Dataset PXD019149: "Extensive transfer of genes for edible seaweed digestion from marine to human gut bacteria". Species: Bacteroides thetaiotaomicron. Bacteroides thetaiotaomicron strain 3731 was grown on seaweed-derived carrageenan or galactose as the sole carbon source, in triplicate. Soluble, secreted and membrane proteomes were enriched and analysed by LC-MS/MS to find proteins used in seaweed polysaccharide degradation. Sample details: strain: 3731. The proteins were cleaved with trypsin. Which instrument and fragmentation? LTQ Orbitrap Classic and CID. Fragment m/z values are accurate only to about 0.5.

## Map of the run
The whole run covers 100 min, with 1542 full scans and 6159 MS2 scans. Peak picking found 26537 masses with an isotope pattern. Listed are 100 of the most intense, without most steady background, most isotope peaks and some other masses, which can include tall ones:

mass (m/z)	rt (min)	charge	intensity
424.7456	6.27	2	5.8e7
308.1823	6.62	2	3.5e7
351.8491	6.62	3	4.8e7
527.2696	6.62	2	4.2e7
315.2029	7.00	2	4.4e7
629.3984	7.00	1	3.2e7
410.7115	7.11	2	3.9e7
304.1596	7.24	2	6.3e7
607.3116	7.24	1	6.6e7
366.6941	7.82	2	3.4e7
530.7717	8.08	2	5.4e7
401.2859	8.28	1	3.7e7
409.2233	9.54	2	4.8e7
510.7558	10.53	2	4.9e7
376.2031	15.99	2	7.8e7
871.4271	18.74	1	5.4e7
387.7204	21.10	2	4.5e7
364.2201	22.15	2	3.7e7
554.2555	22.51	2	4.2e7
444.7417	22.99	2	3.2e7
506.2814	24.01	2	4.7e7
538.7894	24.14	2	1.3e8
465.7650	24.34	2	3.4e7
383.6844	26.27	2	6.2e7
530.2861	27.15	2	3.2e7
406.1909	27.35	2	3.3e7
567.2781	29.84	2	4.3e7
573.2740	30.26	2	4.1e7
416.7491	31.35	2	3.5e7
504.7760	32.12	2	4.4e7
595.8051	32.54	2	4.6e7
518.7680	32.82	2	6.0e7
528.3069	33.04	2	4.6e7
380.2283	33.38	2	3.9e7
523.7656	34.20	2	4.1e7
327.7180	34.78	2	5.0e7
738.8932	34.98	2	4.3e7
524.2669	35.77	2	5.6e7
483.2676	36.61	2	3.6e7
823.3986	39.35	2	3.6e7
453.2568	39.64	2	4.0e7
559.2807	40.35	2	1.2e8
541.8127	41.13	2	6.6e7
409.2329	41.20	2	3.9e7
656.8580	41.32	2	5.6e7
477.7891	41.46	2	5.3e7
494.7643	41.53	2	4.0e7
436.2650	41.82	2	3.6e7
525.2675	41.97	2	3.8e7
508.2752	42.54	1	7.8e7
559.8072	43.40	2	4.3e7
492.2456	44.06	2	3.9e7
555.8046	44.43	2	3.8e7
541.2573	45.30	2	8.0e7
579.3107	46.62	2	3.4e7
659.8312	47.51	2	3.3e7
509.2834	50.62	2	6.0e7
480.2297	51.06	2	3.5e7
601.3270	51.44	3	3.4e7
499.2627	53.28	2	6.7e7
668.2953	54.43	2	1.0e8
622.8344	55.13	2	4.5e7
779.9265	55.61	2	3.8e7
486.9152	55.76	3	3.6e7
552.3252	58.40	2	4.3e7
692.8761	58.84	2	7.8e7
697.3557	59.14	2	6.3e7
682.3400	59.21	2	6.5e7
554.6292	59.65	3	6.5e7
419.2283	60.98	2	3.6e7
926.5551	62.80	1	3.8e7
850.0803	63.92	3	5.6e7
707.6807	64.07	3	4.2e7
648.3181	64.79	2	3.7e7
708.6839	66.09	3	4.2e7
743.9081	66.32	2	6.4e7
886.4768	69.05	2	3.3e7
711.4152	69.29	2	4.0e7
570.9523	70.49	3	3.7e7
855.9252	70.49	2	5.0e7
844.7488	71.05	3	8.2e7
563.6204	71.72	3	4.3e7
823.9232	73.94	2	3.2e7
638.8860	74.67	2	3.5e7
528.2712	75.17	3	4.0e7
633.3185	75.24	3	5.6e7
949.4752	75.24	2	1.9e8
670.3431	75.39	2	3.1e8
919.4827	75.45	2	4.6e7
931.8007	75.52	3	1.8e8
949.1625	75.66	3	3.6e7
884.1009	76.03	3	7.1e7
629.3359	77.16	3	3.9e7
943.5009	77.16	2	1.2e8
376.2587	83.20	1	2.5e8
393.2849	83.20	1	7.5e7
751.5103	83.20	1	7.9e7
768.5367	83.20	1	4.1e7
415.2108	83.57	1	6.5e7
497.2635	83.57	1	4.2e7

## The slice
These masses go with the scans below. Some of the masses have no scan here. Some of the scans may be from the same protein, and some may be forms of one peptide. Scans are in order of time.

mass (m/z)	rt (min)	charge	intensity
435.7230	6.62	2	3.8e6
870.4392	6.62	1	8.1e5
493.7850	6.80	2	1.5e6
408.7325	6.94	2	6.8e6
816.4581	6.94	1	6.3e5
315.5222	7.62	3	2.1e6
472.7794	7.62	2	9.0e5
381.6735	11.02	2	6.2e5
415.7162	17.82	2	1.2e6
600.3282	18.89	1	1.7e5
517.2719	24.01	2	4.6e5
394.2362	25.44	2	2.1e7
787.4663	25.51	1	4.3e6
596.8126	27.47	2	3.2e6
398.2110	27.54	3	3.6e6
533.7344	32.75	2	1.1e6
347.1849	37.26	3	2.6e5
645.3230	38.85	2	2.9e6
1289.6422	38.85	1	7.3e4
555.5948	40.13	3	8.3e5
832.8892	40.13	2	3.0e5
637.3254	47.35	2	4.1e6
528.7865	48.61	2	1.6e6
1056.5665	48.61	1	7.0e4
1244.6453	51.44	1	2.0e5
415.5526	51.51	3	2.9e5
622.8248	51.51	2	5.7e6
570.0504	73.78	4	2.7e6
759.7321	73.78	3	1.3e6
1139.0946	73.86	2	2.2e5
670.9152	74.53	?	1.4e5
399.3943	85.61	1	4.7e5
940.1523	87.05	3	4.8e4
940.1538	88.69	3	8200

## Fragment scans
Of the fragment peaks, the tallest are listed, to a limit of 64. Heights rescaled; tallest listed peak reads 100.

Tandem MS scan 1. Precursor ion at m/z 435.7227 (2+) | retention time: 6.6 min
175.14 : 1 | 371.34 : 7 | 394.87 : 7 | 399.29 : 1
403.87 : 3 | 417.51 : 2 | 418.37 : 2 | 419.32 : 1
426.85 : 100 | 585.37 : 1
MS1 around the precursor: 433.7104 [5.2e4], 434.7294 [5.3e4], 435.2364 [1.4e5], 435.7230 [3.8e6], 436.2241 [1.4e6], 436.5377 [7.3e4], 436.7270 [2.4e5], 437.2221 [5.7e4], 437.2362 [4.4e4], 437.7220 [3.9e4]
Ions assigned:
  371.34 y6 2+
  426.85 p-H2O 2+
Candidate sequences: {"EGVYM(ox)KK": 0.90}

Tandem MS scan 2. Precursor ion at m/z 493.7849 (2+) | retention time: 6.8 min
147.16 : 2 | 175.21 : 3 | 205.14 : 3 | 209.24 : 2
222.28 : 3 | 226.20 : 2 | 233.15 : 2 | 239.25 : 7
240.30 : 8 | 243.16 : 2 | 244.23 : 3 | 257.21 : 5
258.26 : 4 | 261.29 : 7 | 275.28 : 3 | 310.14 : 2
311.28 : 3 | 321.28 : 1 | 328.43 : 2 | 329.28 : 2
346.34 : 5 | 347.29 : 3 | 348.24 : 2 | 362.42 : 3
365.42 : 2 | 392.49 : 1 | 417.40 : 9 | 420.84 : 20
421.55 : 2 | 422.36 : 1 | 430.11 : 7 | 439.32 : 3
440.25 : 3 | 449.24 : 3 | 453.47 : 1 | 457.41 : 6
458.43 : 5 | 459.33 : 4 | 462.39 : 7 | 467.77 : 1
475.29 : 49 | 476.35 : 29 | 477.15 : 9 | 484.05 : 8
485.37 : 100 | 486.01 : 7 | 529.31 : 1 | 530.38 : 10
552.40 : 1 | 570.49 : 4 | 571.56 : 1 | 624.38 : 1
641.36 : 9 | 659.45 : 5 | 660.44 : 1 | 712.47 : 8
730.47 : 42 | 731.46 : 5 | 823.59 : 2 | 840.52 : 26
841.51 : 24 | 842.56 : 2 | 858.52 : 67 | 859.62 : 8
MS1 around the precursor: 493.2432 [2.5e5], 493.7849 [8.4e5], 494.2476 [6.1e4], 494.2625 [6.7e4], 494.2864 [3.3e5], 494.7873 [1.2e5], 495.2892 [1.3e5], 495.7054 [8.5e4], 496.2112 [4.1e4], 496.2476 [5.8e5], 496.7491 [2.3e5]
Ions assigned:
  147.16 y1
  275.28 y2
  346.34 y3
  417.40 y4
  530.38 y5
  659.45 y6
  730.47 y7
  858.52 y8
  457.41 b4
  570.49 b5
  641.36 b6
  712.47 b7
  840.52 b8
  329.28 y3-NH3
  239.25 b2-H2O
  240.30 b2-NH3
  311.28 b3-NH3
  439.32 b4-H2O
  440.25 b4-NH3
  420.84 b8 2+ or y8-H2O 2+
  571.56 b5 13C
  660.44 y6 13C
  731.46 y7 13C
  859.62 y8 13C
Candidate sequences: {"KQAEIAAQK": 0.99}

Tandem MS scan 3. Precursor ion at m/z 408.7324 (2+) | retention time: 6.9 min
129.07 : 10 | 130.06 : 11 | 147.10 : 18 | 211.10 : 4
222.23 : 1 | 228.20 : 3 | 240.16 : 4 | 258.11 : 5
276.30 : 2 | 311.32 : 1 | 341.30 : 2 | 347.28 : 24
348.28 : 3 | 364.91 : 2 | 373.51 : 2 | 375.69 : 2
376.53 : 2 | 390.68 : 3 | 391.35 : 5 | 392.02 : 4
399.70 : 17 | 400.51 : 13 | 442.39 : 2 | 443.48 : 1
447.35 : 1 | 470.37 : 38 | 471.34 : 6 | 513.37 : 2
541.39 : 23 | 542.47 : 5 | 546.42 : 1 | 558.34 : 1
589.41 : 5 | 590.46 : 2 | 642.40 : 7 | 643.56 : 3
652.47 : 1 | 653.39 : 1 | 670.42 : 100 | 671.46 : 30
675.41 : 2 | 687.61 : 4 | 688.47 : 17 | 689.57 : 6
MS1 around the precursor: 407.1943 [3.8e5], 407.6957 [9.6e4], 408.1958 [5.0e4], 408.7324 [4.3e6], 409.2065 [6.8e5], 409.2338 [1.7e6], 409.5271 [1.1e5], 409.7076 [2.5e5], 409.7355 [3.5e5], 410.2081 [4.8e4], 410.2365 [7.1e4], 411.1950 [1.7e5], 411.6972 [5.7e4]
Ions assigned:
  147.10 y1
  276.30 y2
  347.28 y3
  589.41 y5
  228.20 b2
  341.30 b3
  470.37 b4
  541.39 b5
  670.42 b6
  130.06 y1-NH3
  211.10 b2-NH3
  642.40 a6
  399.70 p-H2O 2+
  471.34 b4 13C
  542.47 b5 13C
  590.46 y5 13C
  671.46 b6 13C
Candidate sequences: {"ARLEAEK": 0.99}

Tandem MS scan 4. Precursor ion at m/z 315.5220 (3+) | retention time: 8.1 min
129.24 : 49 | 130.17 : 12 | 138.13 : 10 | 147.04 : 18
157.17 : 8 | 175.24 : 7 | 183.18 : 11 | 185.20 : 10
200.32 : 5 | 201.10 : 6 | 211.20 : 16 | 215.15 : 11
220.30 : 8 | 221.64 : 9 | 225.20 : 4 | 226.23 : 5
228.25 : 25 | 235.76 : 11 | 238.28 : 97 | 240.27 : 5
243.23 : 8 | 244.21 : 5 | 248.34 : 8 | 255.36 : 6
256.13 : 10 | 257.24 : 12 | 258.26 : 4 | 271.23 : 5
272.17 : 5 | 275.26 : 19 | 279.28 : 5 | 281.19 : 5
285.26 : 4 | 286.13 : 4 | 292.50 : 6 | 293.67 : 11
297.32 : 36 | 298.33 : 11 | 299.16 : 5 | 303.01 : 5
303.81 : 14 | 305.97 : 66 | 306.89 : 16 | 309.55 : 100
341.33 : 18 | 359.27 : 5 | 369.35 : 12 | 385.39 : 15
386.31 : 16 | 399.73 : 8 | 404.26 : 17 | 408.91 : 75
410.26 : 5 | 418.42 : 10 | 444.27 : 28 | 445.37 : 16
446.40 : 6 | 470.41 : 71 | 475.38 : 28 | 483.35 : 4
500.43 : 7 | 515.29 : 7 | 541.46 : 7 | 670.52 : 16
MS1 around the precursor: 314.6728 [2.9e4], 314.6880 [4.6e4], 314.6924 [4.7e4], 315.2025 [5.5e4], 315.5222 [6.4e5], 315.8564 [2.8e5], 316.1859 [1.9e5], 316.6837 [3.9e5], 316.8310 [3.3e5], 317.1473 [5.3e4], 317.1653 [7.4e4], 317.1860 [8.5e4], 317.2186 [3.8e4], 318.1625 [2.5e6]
Against scan 3, this peptide measures about 128.09 Da heavier. Shared peaks include scan 3's b2, b3, b4, b5 and b6. Moved by the same mass: scan 3's y1 to 275.26 (y2 here), y2 to 404.26 (y3 here), y3 to 475.38 (y4 here).
Ions assigned:
  275.26 y2
  404.26 y3
  475.38 y4
  238.28 y4 2+
  359.27 y6 2+
  228.25 b2
  341.33 b3
  470.41 b4
  235.76 b4 2+
  541.46 b5
  271.23 b5 2+
  670.52 b6
  129.24 y1-H2O
  257.24 y2-H2O
  386.31 y3-H2O
  211.20 b2-NH3
  200.32 a2
  309.55 p-H2O 3+
Candidate sequences: {"ARLEAEKK": 0.99}

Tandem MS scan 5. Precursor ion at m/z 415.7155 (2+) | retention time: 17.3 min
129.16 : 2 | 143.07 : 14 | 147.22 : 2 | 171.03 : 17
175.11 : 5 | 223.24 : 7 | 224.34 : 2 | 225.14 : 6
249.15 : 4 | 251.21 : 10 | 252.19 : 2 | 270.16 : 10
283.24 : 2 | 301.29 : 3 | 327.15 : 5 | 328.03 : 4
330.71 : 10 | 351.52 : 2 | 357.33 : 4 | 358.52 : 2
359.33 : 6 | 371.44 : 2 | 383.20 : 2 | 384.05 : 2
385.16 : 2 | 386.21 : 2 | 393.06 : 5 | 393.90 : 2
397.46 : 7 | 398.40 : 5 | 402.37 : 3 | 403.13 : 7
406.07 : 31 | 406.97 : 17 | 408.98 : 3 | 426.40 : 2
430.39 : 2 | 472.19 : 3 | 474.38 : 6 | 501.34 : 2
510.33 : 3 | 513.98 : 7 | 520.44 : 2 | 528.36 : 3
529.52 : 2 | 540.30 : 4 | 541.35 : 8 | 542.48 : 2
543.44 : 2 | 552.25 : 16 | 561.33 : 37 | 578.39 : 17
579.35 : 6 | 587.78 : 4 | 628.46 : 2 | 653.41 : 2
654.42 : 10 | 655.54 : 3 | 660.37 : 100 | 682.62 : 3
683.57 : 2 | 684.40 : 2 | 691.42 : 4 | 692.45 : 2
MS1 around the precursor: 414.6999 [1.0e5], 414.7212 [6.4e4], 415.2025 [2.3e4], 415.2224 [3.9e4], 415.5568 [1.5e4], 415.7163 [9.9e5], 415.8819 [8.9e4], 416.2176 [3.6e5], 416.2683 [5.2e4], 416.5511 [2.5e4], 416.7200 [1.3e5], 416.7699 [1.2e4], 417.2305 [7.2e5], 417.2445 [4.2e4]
Ions assigned:
  147.22 y1
  359.33 y3
  474.38 y4
  561.33 y5
  660.37 y6
  330.71 y6 2+
  171.03 b2
  270.16 b3
  357.33 b4
  472.19 b5
  684.40 b7
  143.07 a2
Candidate sequences: {"GIVSDPDK": 0.99}

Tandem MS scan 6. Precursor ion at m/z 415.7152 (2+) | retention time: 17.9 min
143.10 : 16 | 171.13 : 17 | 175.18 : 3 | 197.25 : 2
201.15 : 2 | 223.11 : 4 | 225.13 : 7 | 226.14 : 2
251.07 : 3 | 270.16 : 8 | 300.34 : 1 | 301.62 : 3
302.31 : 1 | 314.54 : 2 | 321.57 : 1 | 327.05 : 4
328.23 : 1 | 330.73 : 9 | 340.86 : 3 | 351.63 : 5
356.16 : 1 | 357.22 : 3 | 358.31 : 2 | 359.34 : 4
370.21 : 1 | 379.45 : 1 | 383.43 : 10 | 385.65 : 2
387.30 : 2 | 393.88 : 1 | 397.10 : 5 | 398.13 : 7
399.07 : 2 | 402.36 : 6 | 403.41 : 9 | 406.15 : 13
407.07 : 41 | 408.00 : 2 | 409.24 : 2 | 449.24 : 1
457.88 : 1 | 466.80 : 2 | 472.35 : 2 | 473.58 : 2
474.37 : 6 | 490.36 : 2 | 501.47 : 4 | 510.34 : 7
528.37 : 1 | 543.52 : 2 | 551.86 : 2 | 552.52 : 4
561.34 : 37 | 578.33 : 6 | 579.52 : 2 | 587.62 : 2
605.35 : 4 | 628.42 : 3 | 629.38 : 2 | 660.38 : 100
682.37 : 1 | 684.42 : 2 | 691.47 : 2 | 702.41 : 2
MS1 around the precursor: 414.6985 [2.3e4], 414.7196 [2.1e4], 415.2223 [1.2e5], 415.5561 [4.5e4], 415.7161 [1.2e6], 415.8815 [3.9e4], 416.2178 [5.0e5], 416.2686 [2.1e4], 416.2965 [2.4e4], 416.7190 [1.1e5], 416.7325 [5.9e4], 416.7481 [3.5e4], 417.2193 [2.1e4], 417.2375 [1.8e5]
Same precursor as scan 5. Recurring here: scan 5's b3, b4, b7, y3, y4, y5, y6 and y6 2+.
Ions assigned:
  359.34 y3
  474.37 y4
  561.34 y5
  660.38 y6
  330.73 y6 2+
  171.13 b2
  270.16 b3
  357.22 b4
  684.42 b7
  143.10 a2
  407.07 p-H2O 2+
Candidate sequences: {"GIVSDPDK": 0.99}

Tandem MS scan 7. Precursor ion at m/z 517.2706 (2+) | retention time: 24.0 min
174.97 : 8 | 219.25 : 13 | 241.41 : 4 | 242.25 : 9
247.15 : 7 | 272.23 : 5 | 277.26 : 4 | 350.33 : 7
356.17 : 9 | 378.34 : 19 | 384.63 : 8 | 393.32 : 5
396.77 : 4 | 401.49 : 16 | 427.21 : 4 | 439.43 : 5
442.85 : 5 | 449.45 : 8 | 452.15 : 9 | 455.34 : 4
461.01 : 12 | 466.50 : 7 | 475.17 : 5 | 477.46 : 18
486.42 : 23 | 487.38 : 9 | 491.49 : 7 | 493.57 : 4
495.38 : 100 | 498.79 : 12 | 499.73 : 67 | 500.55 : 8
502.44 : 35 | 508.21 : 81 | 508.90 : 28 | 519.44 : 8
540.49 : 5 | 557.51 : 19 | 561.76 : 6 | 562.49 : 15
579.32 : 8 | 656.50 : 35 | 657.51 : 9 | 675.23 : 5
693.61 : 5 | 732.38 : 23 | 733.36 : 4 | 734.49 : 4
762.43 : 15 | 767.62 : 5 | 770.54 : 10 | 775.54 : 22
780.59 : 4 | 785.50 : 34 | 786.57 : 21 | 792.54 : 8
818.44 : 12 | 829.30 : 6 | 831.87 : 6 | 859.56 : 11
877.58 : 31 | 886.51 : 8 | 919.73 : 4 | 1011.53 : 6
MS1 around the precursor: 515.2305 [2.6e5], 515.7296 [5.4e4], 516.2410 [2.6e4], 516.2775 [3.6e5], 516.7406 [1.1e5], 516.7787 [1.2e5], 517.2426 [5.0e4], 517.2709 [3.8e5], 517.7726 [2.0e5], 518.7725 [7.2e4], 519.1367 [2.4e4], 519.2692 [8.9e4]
Ions assigned: -
Candidate sequences: unidentified

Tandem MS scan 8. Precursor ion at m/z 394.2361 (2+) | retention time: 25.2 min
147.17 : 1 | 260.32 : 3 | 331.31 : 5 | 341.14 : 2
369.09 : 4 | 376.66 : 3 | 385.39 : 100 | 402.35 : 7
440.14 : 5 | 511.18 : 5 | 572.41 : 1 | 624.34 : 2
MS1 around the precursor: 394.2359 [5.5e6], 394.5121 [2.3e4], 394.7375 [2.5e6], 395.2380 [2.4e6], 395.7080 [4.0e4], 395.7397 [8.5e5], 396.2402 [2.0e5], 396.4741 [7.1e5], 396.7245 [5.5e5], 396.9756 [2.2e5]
Ions assigned:
  147.17 y1
  260.32 y2
  331.31 y3
  402.35 y4
  572.41 y6
  369.09 b4-NH3
  440.14 b5-NH3
  511.18 b6-NH3
  624.34 b7-NH3
  385.39 p-H2O 2+
Candidate sequences: {"QSGLAALK": 0.99}

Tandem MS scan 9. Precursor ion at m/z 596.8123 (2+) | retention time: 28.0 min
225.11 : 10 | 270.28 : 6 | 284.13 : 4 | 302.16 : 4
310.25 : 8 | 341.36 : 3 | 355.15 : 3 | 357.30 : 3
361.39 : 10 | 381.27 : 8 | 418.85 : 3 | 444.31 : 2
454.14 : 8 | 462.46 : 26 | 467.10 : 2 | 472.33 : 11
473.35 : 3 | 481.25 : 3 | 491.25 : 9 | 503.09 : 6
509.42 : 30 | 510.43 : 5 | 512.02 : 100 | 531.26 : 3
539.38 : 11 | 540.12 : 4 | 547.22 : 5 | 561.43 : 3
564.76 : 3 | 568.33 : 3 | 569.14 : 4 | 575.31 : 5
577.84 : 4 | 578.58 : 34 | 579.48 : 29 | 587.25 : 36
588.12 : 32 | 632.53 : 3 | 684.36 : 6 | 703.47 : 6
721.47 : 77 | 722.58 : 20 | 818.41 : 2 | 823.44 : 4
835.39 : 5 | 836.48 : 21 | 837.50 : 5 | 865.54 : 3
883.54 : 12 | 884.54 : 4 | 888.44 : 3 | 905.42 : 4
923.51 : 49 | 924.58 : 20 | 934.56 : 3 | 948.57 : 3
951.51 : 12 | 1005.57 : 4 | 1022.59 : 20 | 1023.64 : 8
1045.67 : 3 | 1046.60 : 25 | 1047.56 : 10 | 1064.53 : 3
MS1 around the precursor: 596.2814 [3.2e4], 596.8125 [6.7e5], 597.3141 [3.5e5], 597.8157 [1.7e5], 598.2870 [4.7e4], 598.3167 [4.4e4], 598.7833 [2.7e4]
Compared with scan 5, this peptide measures about 362.19 Da heavier. The peaks in common include scan 5's b3, b4, b5 and b7. Shifted by that mass: scan 5's y1 to 509.42 (y4 here), y3 to 721.47 (y6 here), y4 to 836.48 (y7 here), y5 to 923.51 (y8 here), y6 to 1022.59 (y9 here).
Ions assigned:
  310.25 y2
  381.27 y3
  509.42 y4
  721.47 y6
  361.39 y6 2+
  836.48 y7
  418.85 y7 2+
  923.51 y8
  462.46 y8 2+
  1022.59 y9
  512.02 y9 2+
  568.33 y10 2+
  270.28 b3
  357.30 b4
  472.33 b5
  684.36 b7
  883.54 b9
  1046.60 b10
  703.47 y6-H2O
  818.41 y7-H2O
  905.42 y8-H2O
  1005.57 y9-NH3
  865.54 b9-H2O
  444.31 a5
  473.35 b5 13C
  510.43 y4 13C
  722.58 y6 13C
  837.50 y7 13C
  884.54 b9 13C
  924.58 y8 13C
  1023.64 y9 13C
  1047.56 b10 13C
Candidate sequences: {"GIVSDPDKAYK": 0.99}

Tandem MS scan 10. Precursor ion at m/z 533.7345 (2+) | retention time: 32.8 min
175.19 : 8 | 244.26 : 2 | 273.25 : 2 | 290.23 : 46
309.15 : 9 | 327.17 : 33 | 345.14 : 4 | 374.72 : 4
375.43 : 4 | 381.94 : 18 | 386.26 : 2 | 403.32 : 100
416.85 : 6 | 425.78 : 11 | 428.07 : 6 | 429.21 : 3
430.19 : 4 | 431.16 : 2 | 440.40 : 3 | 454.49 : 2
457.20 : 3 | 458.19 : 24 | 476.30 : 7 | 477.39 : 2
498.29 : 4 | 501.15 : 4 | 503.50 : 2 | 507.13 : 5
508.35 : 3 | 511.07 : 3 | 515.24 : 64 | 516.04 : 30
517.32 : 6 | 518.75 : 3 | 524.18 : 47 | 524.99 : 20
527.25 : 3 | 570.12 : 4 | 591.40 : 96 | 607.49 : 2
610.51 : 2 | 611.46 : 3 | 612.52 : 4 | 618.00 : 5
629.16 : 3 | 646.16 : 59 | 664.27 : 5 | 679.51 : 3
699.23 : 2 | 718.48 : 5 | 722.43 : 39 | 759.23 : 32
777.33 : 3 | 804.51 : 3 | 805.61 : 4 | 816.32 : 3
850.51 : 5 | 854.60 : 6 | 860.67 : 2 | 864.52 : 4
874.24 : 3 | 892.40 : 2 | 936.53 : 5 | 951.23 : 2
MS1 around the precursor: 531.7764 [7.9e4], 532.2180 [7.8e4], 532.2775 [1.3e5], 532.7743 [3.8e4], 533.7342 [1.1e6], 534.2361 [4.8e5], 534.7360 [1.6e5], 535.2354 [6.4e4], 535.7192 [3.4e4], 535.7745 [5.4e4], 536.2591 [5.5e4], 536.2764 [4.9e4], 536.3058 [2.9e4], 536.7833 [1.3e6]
Ions assigned:
  175.19 y1
  290.23 y2
  403.32 y3
  591.40 y5
  722.43 y6
  850.51 y7
  425.78 y7 2+
  345.14 b3
  476.30 b4
  664.27 b6
  777.33 b7
  892.40 b8
  273.25 y2-NH3
  386.26 y3-NH3
  517.32 y4-NH3
  327.17 b3-H2O
  458.19 b4-H2O
  515.24 b5-H2O
  477.39 b4 13C
  516.04 b5-H2O 13C
Candidate sequences: {"ESQMGMIDR": 0.99}

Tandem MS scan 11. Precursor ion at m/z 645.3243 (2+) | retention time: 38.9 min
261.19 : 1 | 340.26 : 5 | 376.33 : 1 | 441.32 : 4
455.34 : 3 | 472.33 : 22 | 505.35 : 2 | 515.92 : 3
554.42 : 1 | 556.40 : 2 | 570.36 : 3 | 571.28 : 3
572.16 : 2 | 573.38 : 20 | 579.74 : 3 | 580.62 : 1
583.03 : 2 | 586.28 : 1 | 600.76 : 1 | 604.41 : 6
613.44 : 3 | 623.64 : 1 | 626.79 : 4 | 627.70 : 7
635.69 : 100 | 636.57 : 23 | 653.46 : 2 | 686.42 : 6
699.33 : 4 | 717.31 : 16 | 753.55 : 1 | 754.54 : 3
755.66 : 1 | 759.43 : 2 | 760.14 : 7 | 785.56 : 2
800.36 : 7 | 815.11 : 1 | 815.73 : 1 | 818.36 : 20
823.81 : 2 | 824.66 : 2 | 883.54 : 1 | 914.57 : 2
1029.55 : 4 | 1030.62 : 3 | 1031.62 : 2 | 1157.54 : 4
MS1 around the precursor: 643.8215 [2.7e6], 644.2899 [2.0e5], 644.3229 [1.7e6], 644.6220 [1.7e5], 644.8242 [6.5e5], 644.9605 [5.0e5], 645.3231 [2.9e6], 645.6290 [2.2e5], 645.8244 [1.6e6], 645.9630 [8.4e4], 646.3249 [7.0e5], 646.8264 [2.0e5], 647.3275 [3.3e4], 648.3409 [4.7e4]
Ions assigned:
  472.33 y4
  573.38 y5
  686.42 y6
  604.41 b5
  717.31 b6
  818.36 b7
  1157.54 b10
  455.34 y4-NH3
  556.40 y5-NH3
  699.33 b6-H2O
  800.36 b7-H2O
Candidate sequences: {"M(ox)LDEVLTPNKN": 0.99}

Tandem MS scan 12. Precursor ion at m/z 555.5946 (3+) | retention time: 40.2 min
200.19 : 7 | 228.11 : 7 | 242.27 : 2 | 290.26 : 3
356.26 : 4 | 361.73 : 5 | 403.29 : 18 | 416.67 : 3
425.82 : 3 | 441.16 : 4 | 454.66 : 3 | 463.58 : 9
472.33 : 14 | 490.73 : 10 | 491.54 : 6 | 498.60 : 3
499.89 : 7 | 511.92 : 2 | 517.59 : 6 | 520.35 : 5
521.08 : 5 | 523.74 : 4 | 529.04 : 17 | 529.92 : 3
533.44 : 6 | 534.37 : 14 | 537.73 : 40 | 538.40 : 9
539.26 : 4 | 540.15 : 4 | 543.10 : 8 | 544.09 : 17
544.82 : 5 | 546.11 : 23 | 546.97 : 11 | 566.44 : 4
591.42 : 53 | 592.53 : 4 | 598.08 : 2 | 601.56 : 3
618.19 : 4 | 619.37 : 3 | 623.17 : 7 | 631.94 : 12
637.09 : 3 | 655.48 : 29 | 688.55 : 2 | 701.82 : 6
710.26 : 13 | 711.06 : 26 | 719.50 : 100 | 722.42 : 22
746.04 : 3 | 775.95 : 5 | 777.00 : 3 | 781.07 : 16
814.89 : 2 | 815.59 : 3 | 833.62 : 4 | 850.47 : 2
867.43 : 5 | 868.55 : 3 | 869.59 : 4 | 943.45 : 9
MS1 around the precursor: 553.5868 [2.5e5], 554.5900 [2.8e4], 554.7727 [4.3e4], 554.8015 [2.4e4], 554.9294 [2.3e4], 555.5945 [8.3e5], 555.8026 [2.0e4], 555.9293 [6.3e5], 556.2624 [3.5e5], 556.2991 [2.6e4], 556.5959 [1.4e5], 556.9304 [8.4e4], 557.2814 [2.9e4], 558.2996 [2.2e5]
Compared with scan 10, the neutral mass is about 598.31 Da heavier. Recurring here: scan 10's y2, y3, y5, y6, y7 and y7 2+. Moved by the same mass: scan 10's b3 to 943.45 (b8 here).
Ions assigned:
  290.26 y2
  403.29 y3
  534.37 y4
  591.42 y5
  722.42 y6
  850.47 y7
  425.82 y7 2+
  655.48 y11 2+
  719.50 y12 2+
  775.95 y13 2+
  228.11 b2
  356.26 b3
  815.59 b7
  943.45 b8
  472.33 b8 2+
  537.73 b9 2+
  566.44 b10 2+
  631.94 b11 2+
  688.55 b12 2+
  746.04 b13 2+
  529.04 b9-H2O 2+
  200.19 a2
  592.53 y5 13C
Candidate sequences: {"NLQDKESQMGMIDR": 0.99}

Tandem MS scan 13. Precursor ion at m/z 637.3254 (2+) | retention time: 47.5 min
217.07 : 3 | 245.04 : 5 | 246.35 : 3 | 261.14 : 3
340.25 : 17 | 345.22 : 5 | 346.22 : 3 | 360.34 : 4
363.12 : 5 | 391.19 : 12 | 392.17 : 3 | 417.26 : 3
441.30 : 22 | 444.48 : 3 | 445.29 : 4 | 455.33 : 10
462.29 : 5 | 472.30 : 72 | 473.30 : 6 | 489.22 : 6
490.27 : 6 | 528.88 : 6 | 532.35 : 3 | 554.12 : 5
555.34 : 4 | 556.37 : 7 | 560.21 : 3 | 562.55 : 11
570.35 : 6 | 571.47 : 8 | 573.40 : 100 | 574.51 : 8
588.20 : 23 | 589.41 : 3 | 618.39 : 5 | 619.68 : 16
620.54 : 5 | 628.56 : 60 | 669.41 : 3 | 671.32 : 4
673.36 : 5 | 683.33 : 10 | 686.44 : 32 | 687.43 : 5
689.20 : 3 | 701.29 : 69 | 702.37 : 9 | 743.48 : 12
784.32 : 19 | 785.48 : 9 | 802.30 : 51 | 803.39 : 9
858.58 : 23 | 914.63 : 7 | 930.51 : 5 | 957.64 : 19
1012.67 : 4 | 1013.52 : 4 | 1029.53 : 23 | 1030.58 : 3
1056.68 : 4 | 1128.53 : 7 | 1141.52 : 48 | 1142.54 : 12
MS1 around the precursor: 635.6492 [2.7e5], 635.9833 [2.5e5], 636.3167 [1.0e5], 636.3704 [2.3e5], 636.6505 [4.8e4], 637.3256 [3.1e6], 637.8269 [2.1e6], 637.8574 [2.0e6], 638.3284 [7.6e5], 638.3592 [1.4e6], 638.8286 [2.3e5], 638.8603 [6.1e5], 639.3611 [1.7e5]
Compared with scan 11, this peptide measures about 16.00 Da lighter. Recurring here: scan 11's y4, y5 and y6. Shifted by that mass: scan 11's b5 to 588.20, b6 to 701.29, b7 to 802.30, b10 to 1141.52.
Ions assigned:
  261.14 y2
  472.30 y4
  573.40 y5
  686.44 y6
  914.63 y8
  1029.53 y9
  245.04 b2
  489.22 b4
  588.20 b5
  701.29 b6
  802.30 b7
  1013.52 b9
  1141.52 b10
  571.47 b10 2+
  455.33 y4-NH3
  556.37 y5-NH3
  669.41 y6-NH3
  570.35 b5-H2O
  683.33 b6-H2O
  784.32 b7-H2O
  217.07 a2
  560.21 a5
  673.36 a6
  628.56 p-H2O 2+
  473.30 y4 13C
  574.51 y5 13C
  687.43 y6 13C
  702.37 b6 13C
  803.39 b7 13C
  1030.58 y9 13C
Candidate sequences: {"MLDEVLTPNKN": 0.99}

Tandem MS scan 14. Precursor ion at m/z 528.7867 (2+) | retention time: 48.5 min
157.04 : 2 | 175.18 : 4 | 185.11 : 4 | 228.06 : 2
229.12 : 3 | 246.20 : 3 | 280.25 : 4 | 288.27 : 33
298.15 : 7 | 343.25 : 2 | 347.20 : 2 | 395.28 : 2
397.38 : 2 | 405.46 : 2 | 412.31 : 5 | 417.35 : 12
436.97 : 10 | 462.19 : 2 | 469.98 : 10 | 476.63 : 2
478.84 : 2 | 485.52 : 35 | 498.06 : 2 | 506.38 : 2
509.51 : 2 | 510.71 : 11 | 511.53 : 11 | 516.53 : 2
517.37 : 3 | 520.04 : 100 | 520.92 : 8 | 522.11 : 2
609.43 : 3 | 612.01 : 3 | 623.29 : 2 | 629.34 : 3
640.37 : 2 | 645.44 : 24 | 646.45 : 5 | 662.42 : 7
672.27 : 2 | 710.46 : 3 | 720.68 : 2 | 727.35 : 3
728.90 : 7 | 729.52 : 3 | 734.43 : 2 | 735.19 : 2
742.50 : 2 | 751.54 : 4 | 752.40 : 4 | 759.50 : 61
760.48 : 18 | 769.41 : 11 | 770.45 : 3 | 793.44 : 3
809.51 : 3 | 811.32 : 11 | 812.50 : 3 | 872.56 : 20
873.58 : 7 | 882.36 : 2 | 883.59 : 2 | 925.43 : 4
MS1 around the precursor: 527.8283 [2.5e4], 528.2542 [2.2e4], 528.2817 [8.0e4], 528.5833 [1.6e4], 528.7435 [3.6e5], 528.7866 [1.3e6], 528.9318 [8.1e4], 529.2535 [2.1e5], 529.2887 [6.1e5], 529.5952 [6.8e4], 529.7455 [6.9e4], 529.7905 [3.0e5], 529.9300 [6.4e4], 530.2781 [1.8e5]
Ions assigned:
  175.18 y1
  288.27 y2
  417.35 y3
  645.44 y5
  759.50 y6
  872.56 y7
  436.97 y7 2+
  485.52 y8 2+
  185.11 b2
  298.15 b3
  412.31 b4
  640.37 b6
  769.41 b7
  742.50 y6-NH3
  280.25 b3-H2O
  395.28 b4-NH3
  623.29 b6-NH3
  751.54 b7-H2O
  752.40 b7-NH3
  520.04 p-H2O 2+
  646.45 y5 13C
  760.48 y6 13C
  770.45 b7 13C
  873.58 y7 13C
Candidate sequences: {"SPINDLELR": 0.99}

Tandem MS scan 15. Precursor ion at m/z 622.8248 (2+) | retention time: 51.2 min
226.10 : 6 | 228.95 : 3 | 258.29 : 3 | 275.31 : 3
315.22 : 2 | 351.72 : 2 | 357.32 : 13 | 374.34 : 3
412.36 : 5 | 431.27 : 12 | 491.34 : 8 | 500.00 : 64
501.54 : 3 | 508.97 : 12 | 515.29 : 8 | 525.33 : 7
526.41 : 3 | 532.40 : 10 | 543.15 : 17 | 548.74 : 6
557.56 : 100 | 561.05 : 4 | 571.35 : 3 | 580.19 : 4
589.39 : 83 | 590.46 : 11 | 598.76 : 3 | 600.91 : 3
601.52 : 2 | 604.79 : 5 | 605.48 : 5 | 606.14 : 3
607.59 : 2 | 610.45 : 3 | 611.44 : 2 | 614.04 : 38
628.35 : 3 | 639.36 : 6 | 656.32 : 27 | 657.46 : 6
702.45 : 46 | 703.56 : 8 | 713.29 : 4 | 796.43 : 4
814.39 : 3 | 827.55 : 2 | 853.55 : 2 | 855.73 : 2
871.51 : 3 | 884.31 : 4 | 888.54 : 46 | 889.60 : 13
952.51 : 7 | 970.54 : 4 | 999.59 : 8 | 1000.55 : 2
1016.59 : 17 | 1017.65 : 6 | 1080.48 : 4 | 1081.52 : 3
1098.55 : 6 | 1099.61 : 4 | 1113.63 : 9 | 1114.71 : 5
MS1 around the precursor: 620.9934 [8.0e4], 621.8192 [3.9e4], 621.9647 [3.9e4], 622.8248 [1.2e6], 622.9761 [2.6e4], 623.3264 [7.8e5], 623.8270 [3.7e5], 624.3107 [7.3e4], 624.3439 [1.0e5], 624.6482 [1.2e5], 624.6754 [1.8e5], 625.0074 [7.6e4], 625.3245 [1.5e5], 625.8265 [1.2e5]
Ions assigned:
  275.31 y2
  374.34 y3
  431.27 y4
  532.40 y5
  589.39 y6
  702.45 y7
  351.72 y7 2+
  888.54 y8
  1016.59 y9
  508.97 y9 2+
  1113.63 y10
  557.56 y10 2+
  543.15 b4
  656.32 b5
  713.29 b6
  814.39 b7
  970.54 b9
  1098.55 b10
  571.35 y6-H2O
  999.59 y9-NH3
  500.00 y9-H2O 2+
  525.33 b4-H2O
  639.36 b5-NH3
  796.43 b7-H2O
  952.51 b9-H2O
  1080.48 b10-H2O
  628.35 a5
  357.32 b3 or y3-NH3
  515.29 a4 or y5-NH3
  614.04 p-H2O 2+
  526.41 b4-H2O 13C
  590.46 y6 13C
  657.46 b5 13C
  703.56 y7 13C
  889.60 y8 13C
  1000.55 y9-NH3 13C
  1017.65 y9 13C
  1099.61 b10 13C
  1114.71 y10 13C
Candidate sequences: {"MPQWLGTGVQK": 0.99}

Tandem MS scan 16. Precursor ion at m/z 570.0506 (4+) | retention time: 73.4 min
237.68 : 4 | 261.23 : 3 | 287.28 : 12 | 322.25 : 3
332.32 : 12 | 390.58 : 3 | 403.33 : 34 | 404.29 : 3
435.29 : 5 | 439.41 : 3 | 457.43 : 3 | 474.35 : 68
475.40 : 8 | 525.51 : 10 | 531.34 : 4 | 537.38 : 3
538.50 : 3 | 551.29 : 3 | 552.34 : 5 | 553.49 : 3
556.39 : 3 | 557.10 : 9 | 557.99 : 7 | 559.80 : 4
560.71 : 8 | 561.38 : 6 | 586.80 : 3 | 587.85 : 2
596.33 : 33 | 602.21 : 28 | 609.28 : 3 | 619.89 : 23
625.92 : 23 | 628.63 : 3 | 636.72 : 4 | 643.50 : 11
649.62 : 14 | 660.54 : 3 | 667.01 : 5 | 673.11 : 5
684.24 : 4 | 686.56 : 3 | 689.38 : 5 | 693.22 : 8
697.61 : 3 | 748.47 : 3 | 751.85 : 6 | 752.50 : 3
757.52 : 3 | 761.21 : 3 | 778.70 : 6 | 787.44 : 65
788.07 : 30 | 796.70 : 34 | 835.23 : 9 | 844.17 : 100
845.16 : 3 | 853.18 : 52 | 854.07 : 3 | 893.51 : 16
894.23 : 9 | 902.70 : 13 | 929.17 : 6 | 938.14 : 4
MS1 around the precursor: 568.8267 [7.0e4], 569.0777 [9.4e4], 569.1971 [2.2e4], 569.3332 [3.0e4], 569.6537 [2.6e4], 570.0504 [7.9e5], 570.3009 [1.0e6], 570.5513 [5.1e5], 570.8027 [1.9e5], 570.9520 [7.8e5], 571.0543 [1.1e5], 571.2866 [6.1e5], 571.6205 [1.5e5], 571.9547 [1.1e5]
Ions assigned:
  261.23 y2
  332.32 y3
  403.33 y4
  474.35 y5
  686.56 y7
  757.52 y8
  693.22 y20 3+
  796.70 b15 2+
  853.18 b16 2+
  902.70 b17 2+
  602.21 b17 3+
  787.44 b15-H2O 2+
  844.17 b16-H2O 2+
  893.51 b17-H2O 2+
  287.28 a3 or y6 2+
  404.29 y4 13C
  475.40 y5 13C
Candidate sequences: {"EANAQLAHLKEEGEALVAAANK": 0.99}

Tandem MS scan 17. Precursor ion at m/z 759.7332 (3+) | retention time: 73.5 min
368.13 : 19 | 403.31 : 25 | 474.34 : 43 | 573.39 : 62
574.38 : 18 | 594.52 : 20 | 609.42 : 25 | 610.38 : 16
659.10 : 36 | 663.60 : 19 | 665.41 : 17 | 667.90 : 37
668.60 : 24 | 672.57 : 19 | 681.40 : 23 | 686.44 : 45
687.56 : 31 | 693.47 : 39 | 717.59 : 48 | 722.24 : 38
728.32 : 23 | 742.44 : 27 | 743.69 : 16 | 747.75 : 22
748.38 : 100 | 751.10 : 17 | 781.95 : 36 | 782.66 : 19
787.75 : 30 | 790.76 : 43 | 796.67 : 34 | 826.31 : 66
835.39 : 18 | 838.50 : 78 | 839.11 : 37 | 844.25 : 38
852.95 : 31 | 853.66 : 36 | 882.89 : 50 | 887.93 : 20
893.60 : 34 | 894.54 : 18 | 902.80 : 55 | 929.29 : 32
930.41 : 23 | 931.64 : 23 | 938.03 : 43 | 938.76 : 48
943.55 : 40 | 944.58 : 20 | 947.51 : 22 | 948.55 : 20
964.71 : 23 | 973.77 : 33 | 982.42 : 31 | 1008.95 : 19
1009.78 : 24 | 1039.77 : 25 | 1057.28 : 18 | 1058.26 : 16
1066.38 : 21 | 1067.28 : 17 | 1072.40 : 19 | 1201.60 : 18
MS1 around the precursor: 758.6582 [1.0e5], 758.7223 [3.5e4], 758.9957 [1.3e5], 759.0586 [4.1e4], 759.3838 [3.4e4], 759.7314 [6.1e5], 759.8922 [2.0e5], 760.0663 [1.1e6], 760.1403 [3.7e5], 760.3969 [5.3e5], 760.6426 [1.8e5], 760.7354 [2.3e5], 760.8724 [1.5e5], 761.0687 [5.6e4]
Same neutral mass as scan 16, at another charge and at about the same time. Shared peaks include that scan's b15 2+, b16 2+, b17 2+, y4, y5, y7 and y20 3+.
Ions assigned:
  403.31 y4
  474.34 y5
  573.39 y6
  686.44 y7
  943.55 y10
  1072.40 y11
  1201.60 y12
  665.41 y13 2+
  722.24 y14 2+
  790.76 y15 2+
  826.31 y16 2+
  882.89 y17 2+
  982.42 y19 2+
  693.47 y20 3+
  835.39 b8
  667.90 b12 2+
  796.67 b15 2+
  852.95 b16 2+
  902.80 b17 2+
  938.03 b18 2+
  973.77 b19 2+
  1008.95 b20 2+
  368.13 b4-H2O
  609.42 b6-H2O
  681.40 b7-NH3
  594.52 b11-H2O 2+
  964.71 b19-H2O 2+
  1057.28 b21-H2O 2+
  1066.38 b21 2+ or y21-NH3 2+
  574.38 y6 13C
  944.58 y10 13C
Candidate sequences: {"EANAQLAHLKEEGEALVAAANK": 0.99}

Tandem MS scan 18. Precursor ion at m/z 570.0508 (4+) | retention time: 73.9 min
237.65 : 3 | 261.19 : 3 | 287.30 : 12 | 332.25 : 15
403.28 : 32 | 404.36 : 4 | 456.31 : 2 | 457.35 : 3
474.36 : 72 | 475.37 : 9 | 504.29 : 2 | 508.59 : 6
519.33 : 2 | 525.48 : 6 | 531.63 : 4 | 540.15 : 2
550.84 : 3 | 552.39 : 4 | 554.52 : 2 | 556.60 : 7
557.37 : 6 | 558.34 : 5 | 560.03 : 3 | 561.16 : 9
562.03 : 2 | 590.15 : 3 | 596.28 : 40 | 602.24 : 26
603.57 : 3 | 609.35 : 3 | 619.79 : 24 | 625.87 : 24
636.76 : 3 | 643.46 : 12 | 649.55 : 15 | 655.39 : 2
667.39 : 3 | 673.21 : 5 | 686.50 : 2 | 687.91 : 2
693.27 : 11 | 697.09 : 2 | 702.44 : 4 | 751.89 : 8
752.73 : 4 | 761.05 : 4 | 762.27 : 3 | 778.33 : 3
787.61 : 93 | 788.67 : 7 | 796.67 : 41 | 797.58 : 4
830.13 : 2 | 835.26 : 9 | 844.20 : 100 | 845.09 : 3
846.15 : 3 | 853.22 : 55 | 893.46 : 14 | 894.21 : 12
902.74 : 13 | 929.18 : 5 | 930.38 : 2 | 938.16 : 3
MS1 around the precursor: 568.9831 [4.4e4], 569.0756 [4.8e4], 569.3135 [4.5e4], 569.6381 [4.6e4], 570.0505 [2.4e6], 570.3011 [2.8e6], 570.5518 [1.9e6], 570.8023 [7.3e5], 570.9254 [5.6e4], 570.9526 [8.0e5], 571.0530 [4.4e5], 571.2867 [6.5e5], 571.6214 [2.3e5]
The same precursor as scan 16. Recurring here: that scan's b17 2+, b17 3+, y2, y3, y4, y5, y7 and y20 3+.
Ions assigned:
  261.19 y2
  332.25 y3
  403.28 y4
  474.36 y5
  686.50 y7
  693.27 y20 3+
  835.26 b8
  761.05 b14 2+
  796.67 b15 2+
  853.22 b16 2+
  902.74 b17 2+
  602.24 b17 3+
  456.31 y5-H2O
  609.35 b6-H2O
  751.89 b14-H2O 2+
  787.61 b15-H2O 2+
  844.20 b16-H2O 2+
  893.46 b17-H2O 2+
  287.30 y6 2+ or a3
  404.36 y4 13C
  475.37 y5 13C
Candidate sequences: {"EANAQLAHLKEEGEALVAAANK": 0.99}

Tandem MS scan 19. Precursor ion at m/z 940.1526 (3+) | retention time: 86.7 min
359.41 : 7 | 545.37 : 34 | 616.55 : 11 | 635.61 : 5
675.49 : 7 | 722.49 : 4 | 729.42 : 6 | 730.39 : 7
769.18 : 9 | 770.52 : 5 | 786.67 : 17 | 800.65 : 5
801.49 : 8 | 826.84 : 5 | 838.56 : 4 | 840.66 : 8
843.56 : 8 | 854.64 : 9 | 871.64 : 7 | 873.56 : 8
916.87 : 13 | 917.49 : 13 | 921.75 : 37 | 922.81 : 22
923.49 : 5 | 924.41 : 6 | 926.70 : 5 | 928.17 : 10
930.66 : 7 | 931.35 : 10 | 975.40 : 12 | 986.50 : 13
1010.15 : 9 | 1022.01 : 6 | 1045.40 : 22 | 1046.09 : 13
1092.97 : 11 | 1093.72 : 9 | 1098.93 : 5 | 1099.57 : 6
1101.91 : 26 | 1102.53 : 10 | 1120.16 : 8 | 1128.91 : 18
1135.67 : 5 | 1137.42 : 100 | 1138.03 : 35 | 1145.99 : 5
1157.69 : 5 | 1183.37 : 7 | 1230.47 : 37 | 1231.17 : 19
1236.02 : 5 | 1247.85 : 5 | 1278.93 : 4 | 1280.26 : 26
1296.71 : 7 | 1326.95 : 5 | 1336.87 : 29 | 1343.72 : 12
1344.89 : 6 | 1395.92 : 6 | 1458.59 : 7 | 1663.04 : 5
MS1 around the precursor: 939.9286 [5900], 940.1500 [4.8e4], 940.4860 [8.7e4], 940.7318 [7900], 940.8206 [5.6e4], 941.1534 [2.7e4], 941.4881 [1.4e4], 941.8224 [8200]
Ions assigned:
  359.41 y3
  545.37 y4
  616.55 y5
  800.65 y7
  871.64 y8
  986.50 y9
  1247.85 y11
  838.56 y15 2+
  1135.67 y21 2+
  975.40 b9
  1343.72 b13
  1458.59 b14
  786.67 b15 2+
  916.87 b17 2+
  1010.15 b19 2+
  1045.40 b20 2+
  1101.91 b21 2+
  1137.42 b22 2+
  1230.47 b23 2+
  1280.26 b24 2+
  1336.87 b25 2+
  854.64 y8-NH3
  1092.97 b21-H2O 2+
  1128.91 b22-H2O 2+
  843.56 b16 2+ or b8-H2O
  1344.89 b13 13C
Candidate sequences: {"IGTYNPNTNPATVDLNFDAALAWVLK": 0.99}

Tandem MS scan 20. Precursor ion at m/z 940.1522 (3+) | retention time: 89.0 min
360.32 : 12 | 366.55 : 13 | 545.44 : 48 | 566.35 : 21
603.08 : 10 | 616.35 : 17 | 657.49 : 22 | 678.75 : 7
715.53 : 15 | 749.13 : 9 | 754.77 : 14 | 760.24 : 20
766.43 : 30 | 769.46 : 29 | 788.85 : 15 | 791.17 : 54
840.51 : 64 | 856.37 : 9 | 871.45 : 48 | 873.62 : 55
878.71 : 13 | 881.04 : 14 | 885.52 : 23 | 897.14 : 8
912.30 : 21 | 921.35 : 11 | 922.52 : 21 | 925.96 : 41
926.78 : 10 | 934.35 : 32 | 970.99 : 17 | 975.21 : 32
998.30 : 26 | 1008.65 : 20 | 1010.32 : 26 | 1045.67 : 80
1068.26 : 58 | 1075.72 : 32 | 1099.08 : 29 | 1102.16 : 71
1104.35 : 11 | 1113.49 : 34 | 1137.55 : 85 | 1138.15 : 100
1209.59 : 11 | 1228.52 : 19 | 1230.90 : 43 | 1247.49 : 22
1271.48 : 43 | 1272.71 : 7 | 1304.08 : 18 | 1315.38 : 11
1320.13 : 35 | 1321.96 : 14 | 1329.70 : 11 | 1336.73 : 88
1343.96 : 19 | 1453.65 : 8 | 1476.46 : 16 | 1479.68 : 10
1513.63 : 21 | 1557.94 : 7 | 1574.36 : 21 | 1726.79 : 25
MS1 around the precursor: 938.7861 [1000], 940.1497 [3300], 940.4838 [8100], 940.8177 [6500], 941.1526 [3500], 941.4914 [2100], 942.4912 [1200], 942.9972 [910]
Same precursor as scan 19, but 2 min later. Recurring here: scan 19's b21 2+, b22 2+, b23 2+, b25 2+, y4, y5, y8 and y11.
Ions assigned:
  545.44 y4
  616.35 y5
  871.45 y8
  1247.49 y11
  873.62 y16 2+
  922.52 y17 2+
  760.24 b7
  975.21 b9
  1010.32 b19 2+
  1045.67 b20 2+
  1102.16 b21 2+
  1137.55 b22 2+
  1230.90 b23 2+
  1336.73 b25 2+
  1557.94 y14-NH3
  934.35 p-H2O 3+
Candidate sequences: {"IGTYNPNTNPATVDLNFDAALAWVLK": 0.90}

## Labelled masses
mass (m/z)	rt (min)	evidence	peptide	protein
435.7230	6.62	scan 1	EGVYM(ox)KK	rpsP
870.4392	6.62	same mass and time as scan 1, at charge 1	EGVYM(ox)KK	rpsP
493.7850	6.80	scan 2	KQAEIAAQK	atpF
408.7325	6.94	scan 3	ARLEAEK	rpsP
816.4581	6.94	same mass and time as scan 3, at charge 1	ARLEAEK	rpsP
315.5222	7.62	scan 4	ARLEAEKK	rpsP
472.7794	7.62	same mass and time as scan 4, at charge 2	ARLEAEKK	rpsP
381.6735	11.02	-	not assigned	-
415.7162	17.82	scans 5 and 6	GIVSDPDK	ACT domain-containing protein (A0A0N7IA16)
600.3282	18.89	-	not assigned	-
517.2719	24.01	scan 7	not assigned	-
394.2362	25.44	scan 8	QSGLAALK	rpsP
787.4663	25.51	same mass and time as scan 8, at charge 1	QSGLAALK	rpsP
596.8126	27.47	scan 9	GIVSDPDKAYK	ACT domain-containing protein (A0A0N7IA16)
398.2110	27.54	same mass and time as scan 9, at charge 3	GIVSDPDKAYK	ACT domain-containing protein (A0A0N7IA16)
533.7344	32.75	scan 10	ESQMGMIDR	atpF
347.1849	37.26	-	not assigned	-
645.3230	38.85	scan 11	M(ox)LDEVLTPNKN	atpF
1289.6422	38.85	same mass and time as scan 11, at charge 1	M(ox)LDEVLTPNKN	atpF
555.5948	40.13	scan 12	NLQDKESQMGMIDR	atpF
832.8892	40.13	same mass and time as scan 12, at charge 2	NLQDKESQMGMIDR	atpF
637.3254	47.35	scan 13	MLDEVLTPNKN	atpF
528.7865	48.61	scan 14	SPINDLELR	protein adenylyltransferase (A0A943DU69)
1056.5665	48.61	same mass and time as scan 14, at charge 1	SPINDLELR	protein adenylyltransferase (A0A943DU69)
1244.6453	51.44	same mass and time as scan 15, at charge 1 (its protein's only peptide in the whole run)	MPQWLGTGVQK	Cardiolipin synthase N-terminal domain-containing protein (A0A174VF89) (rests on one peptide)
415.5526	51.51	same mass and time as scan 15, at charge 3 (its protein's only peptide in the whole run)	MPQWLGTGVQK	Cardiolipin synthase N-terminal domain-containing protein (A0A174VF89) (rests on one peptide)
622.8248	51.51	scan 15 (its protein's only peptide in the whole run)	MPQWLGTGVQK	Cardiolipin synthase N-terminal domain-containing protein (A0A174VF89) (rests on one peptide)
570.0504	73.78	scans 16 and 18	EANAQLAHLKEEGEALVAAANK	atpF
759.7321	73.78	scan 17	EANAQLAHLKEEGEALVAAANK	atpF
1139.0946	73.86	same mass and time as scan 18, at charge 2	EANAQLAHLKEEGEALVAAANK	atpF
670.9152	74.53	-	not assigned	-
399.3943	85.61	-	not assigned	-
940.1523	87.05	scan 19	IGTYNPNTNPATVDLNFDAALAWVLK	rpsP
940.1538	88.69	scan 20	IGTYNPNTNPATVDLNFDAALAWVLK	rpsP

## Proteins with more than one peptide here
- Scans 1, 3, 4, 8, 19 and 20: 5 peptides of Small ribosomal subunit protein bS16 (rpsP, Q9RQ15). These scans cover residues 37-62, 77-83, 111-118 and 131-138 of its 184 residues.
- Scans 2, 10, 11, 12, 13, 16, 17 and 18: 5 peptides of ATP synthase subunit b (atpF, Q8A9U9). These scans cover residues 53-74, 96-104 and 143-167 of its 167 residues.
- Scans 5, 6 and 9: 2 peptides of ACT domain-containing protein (BatF92_24990, A0A0N7IA16). These scans cover residues 47-57 of its 141 residues.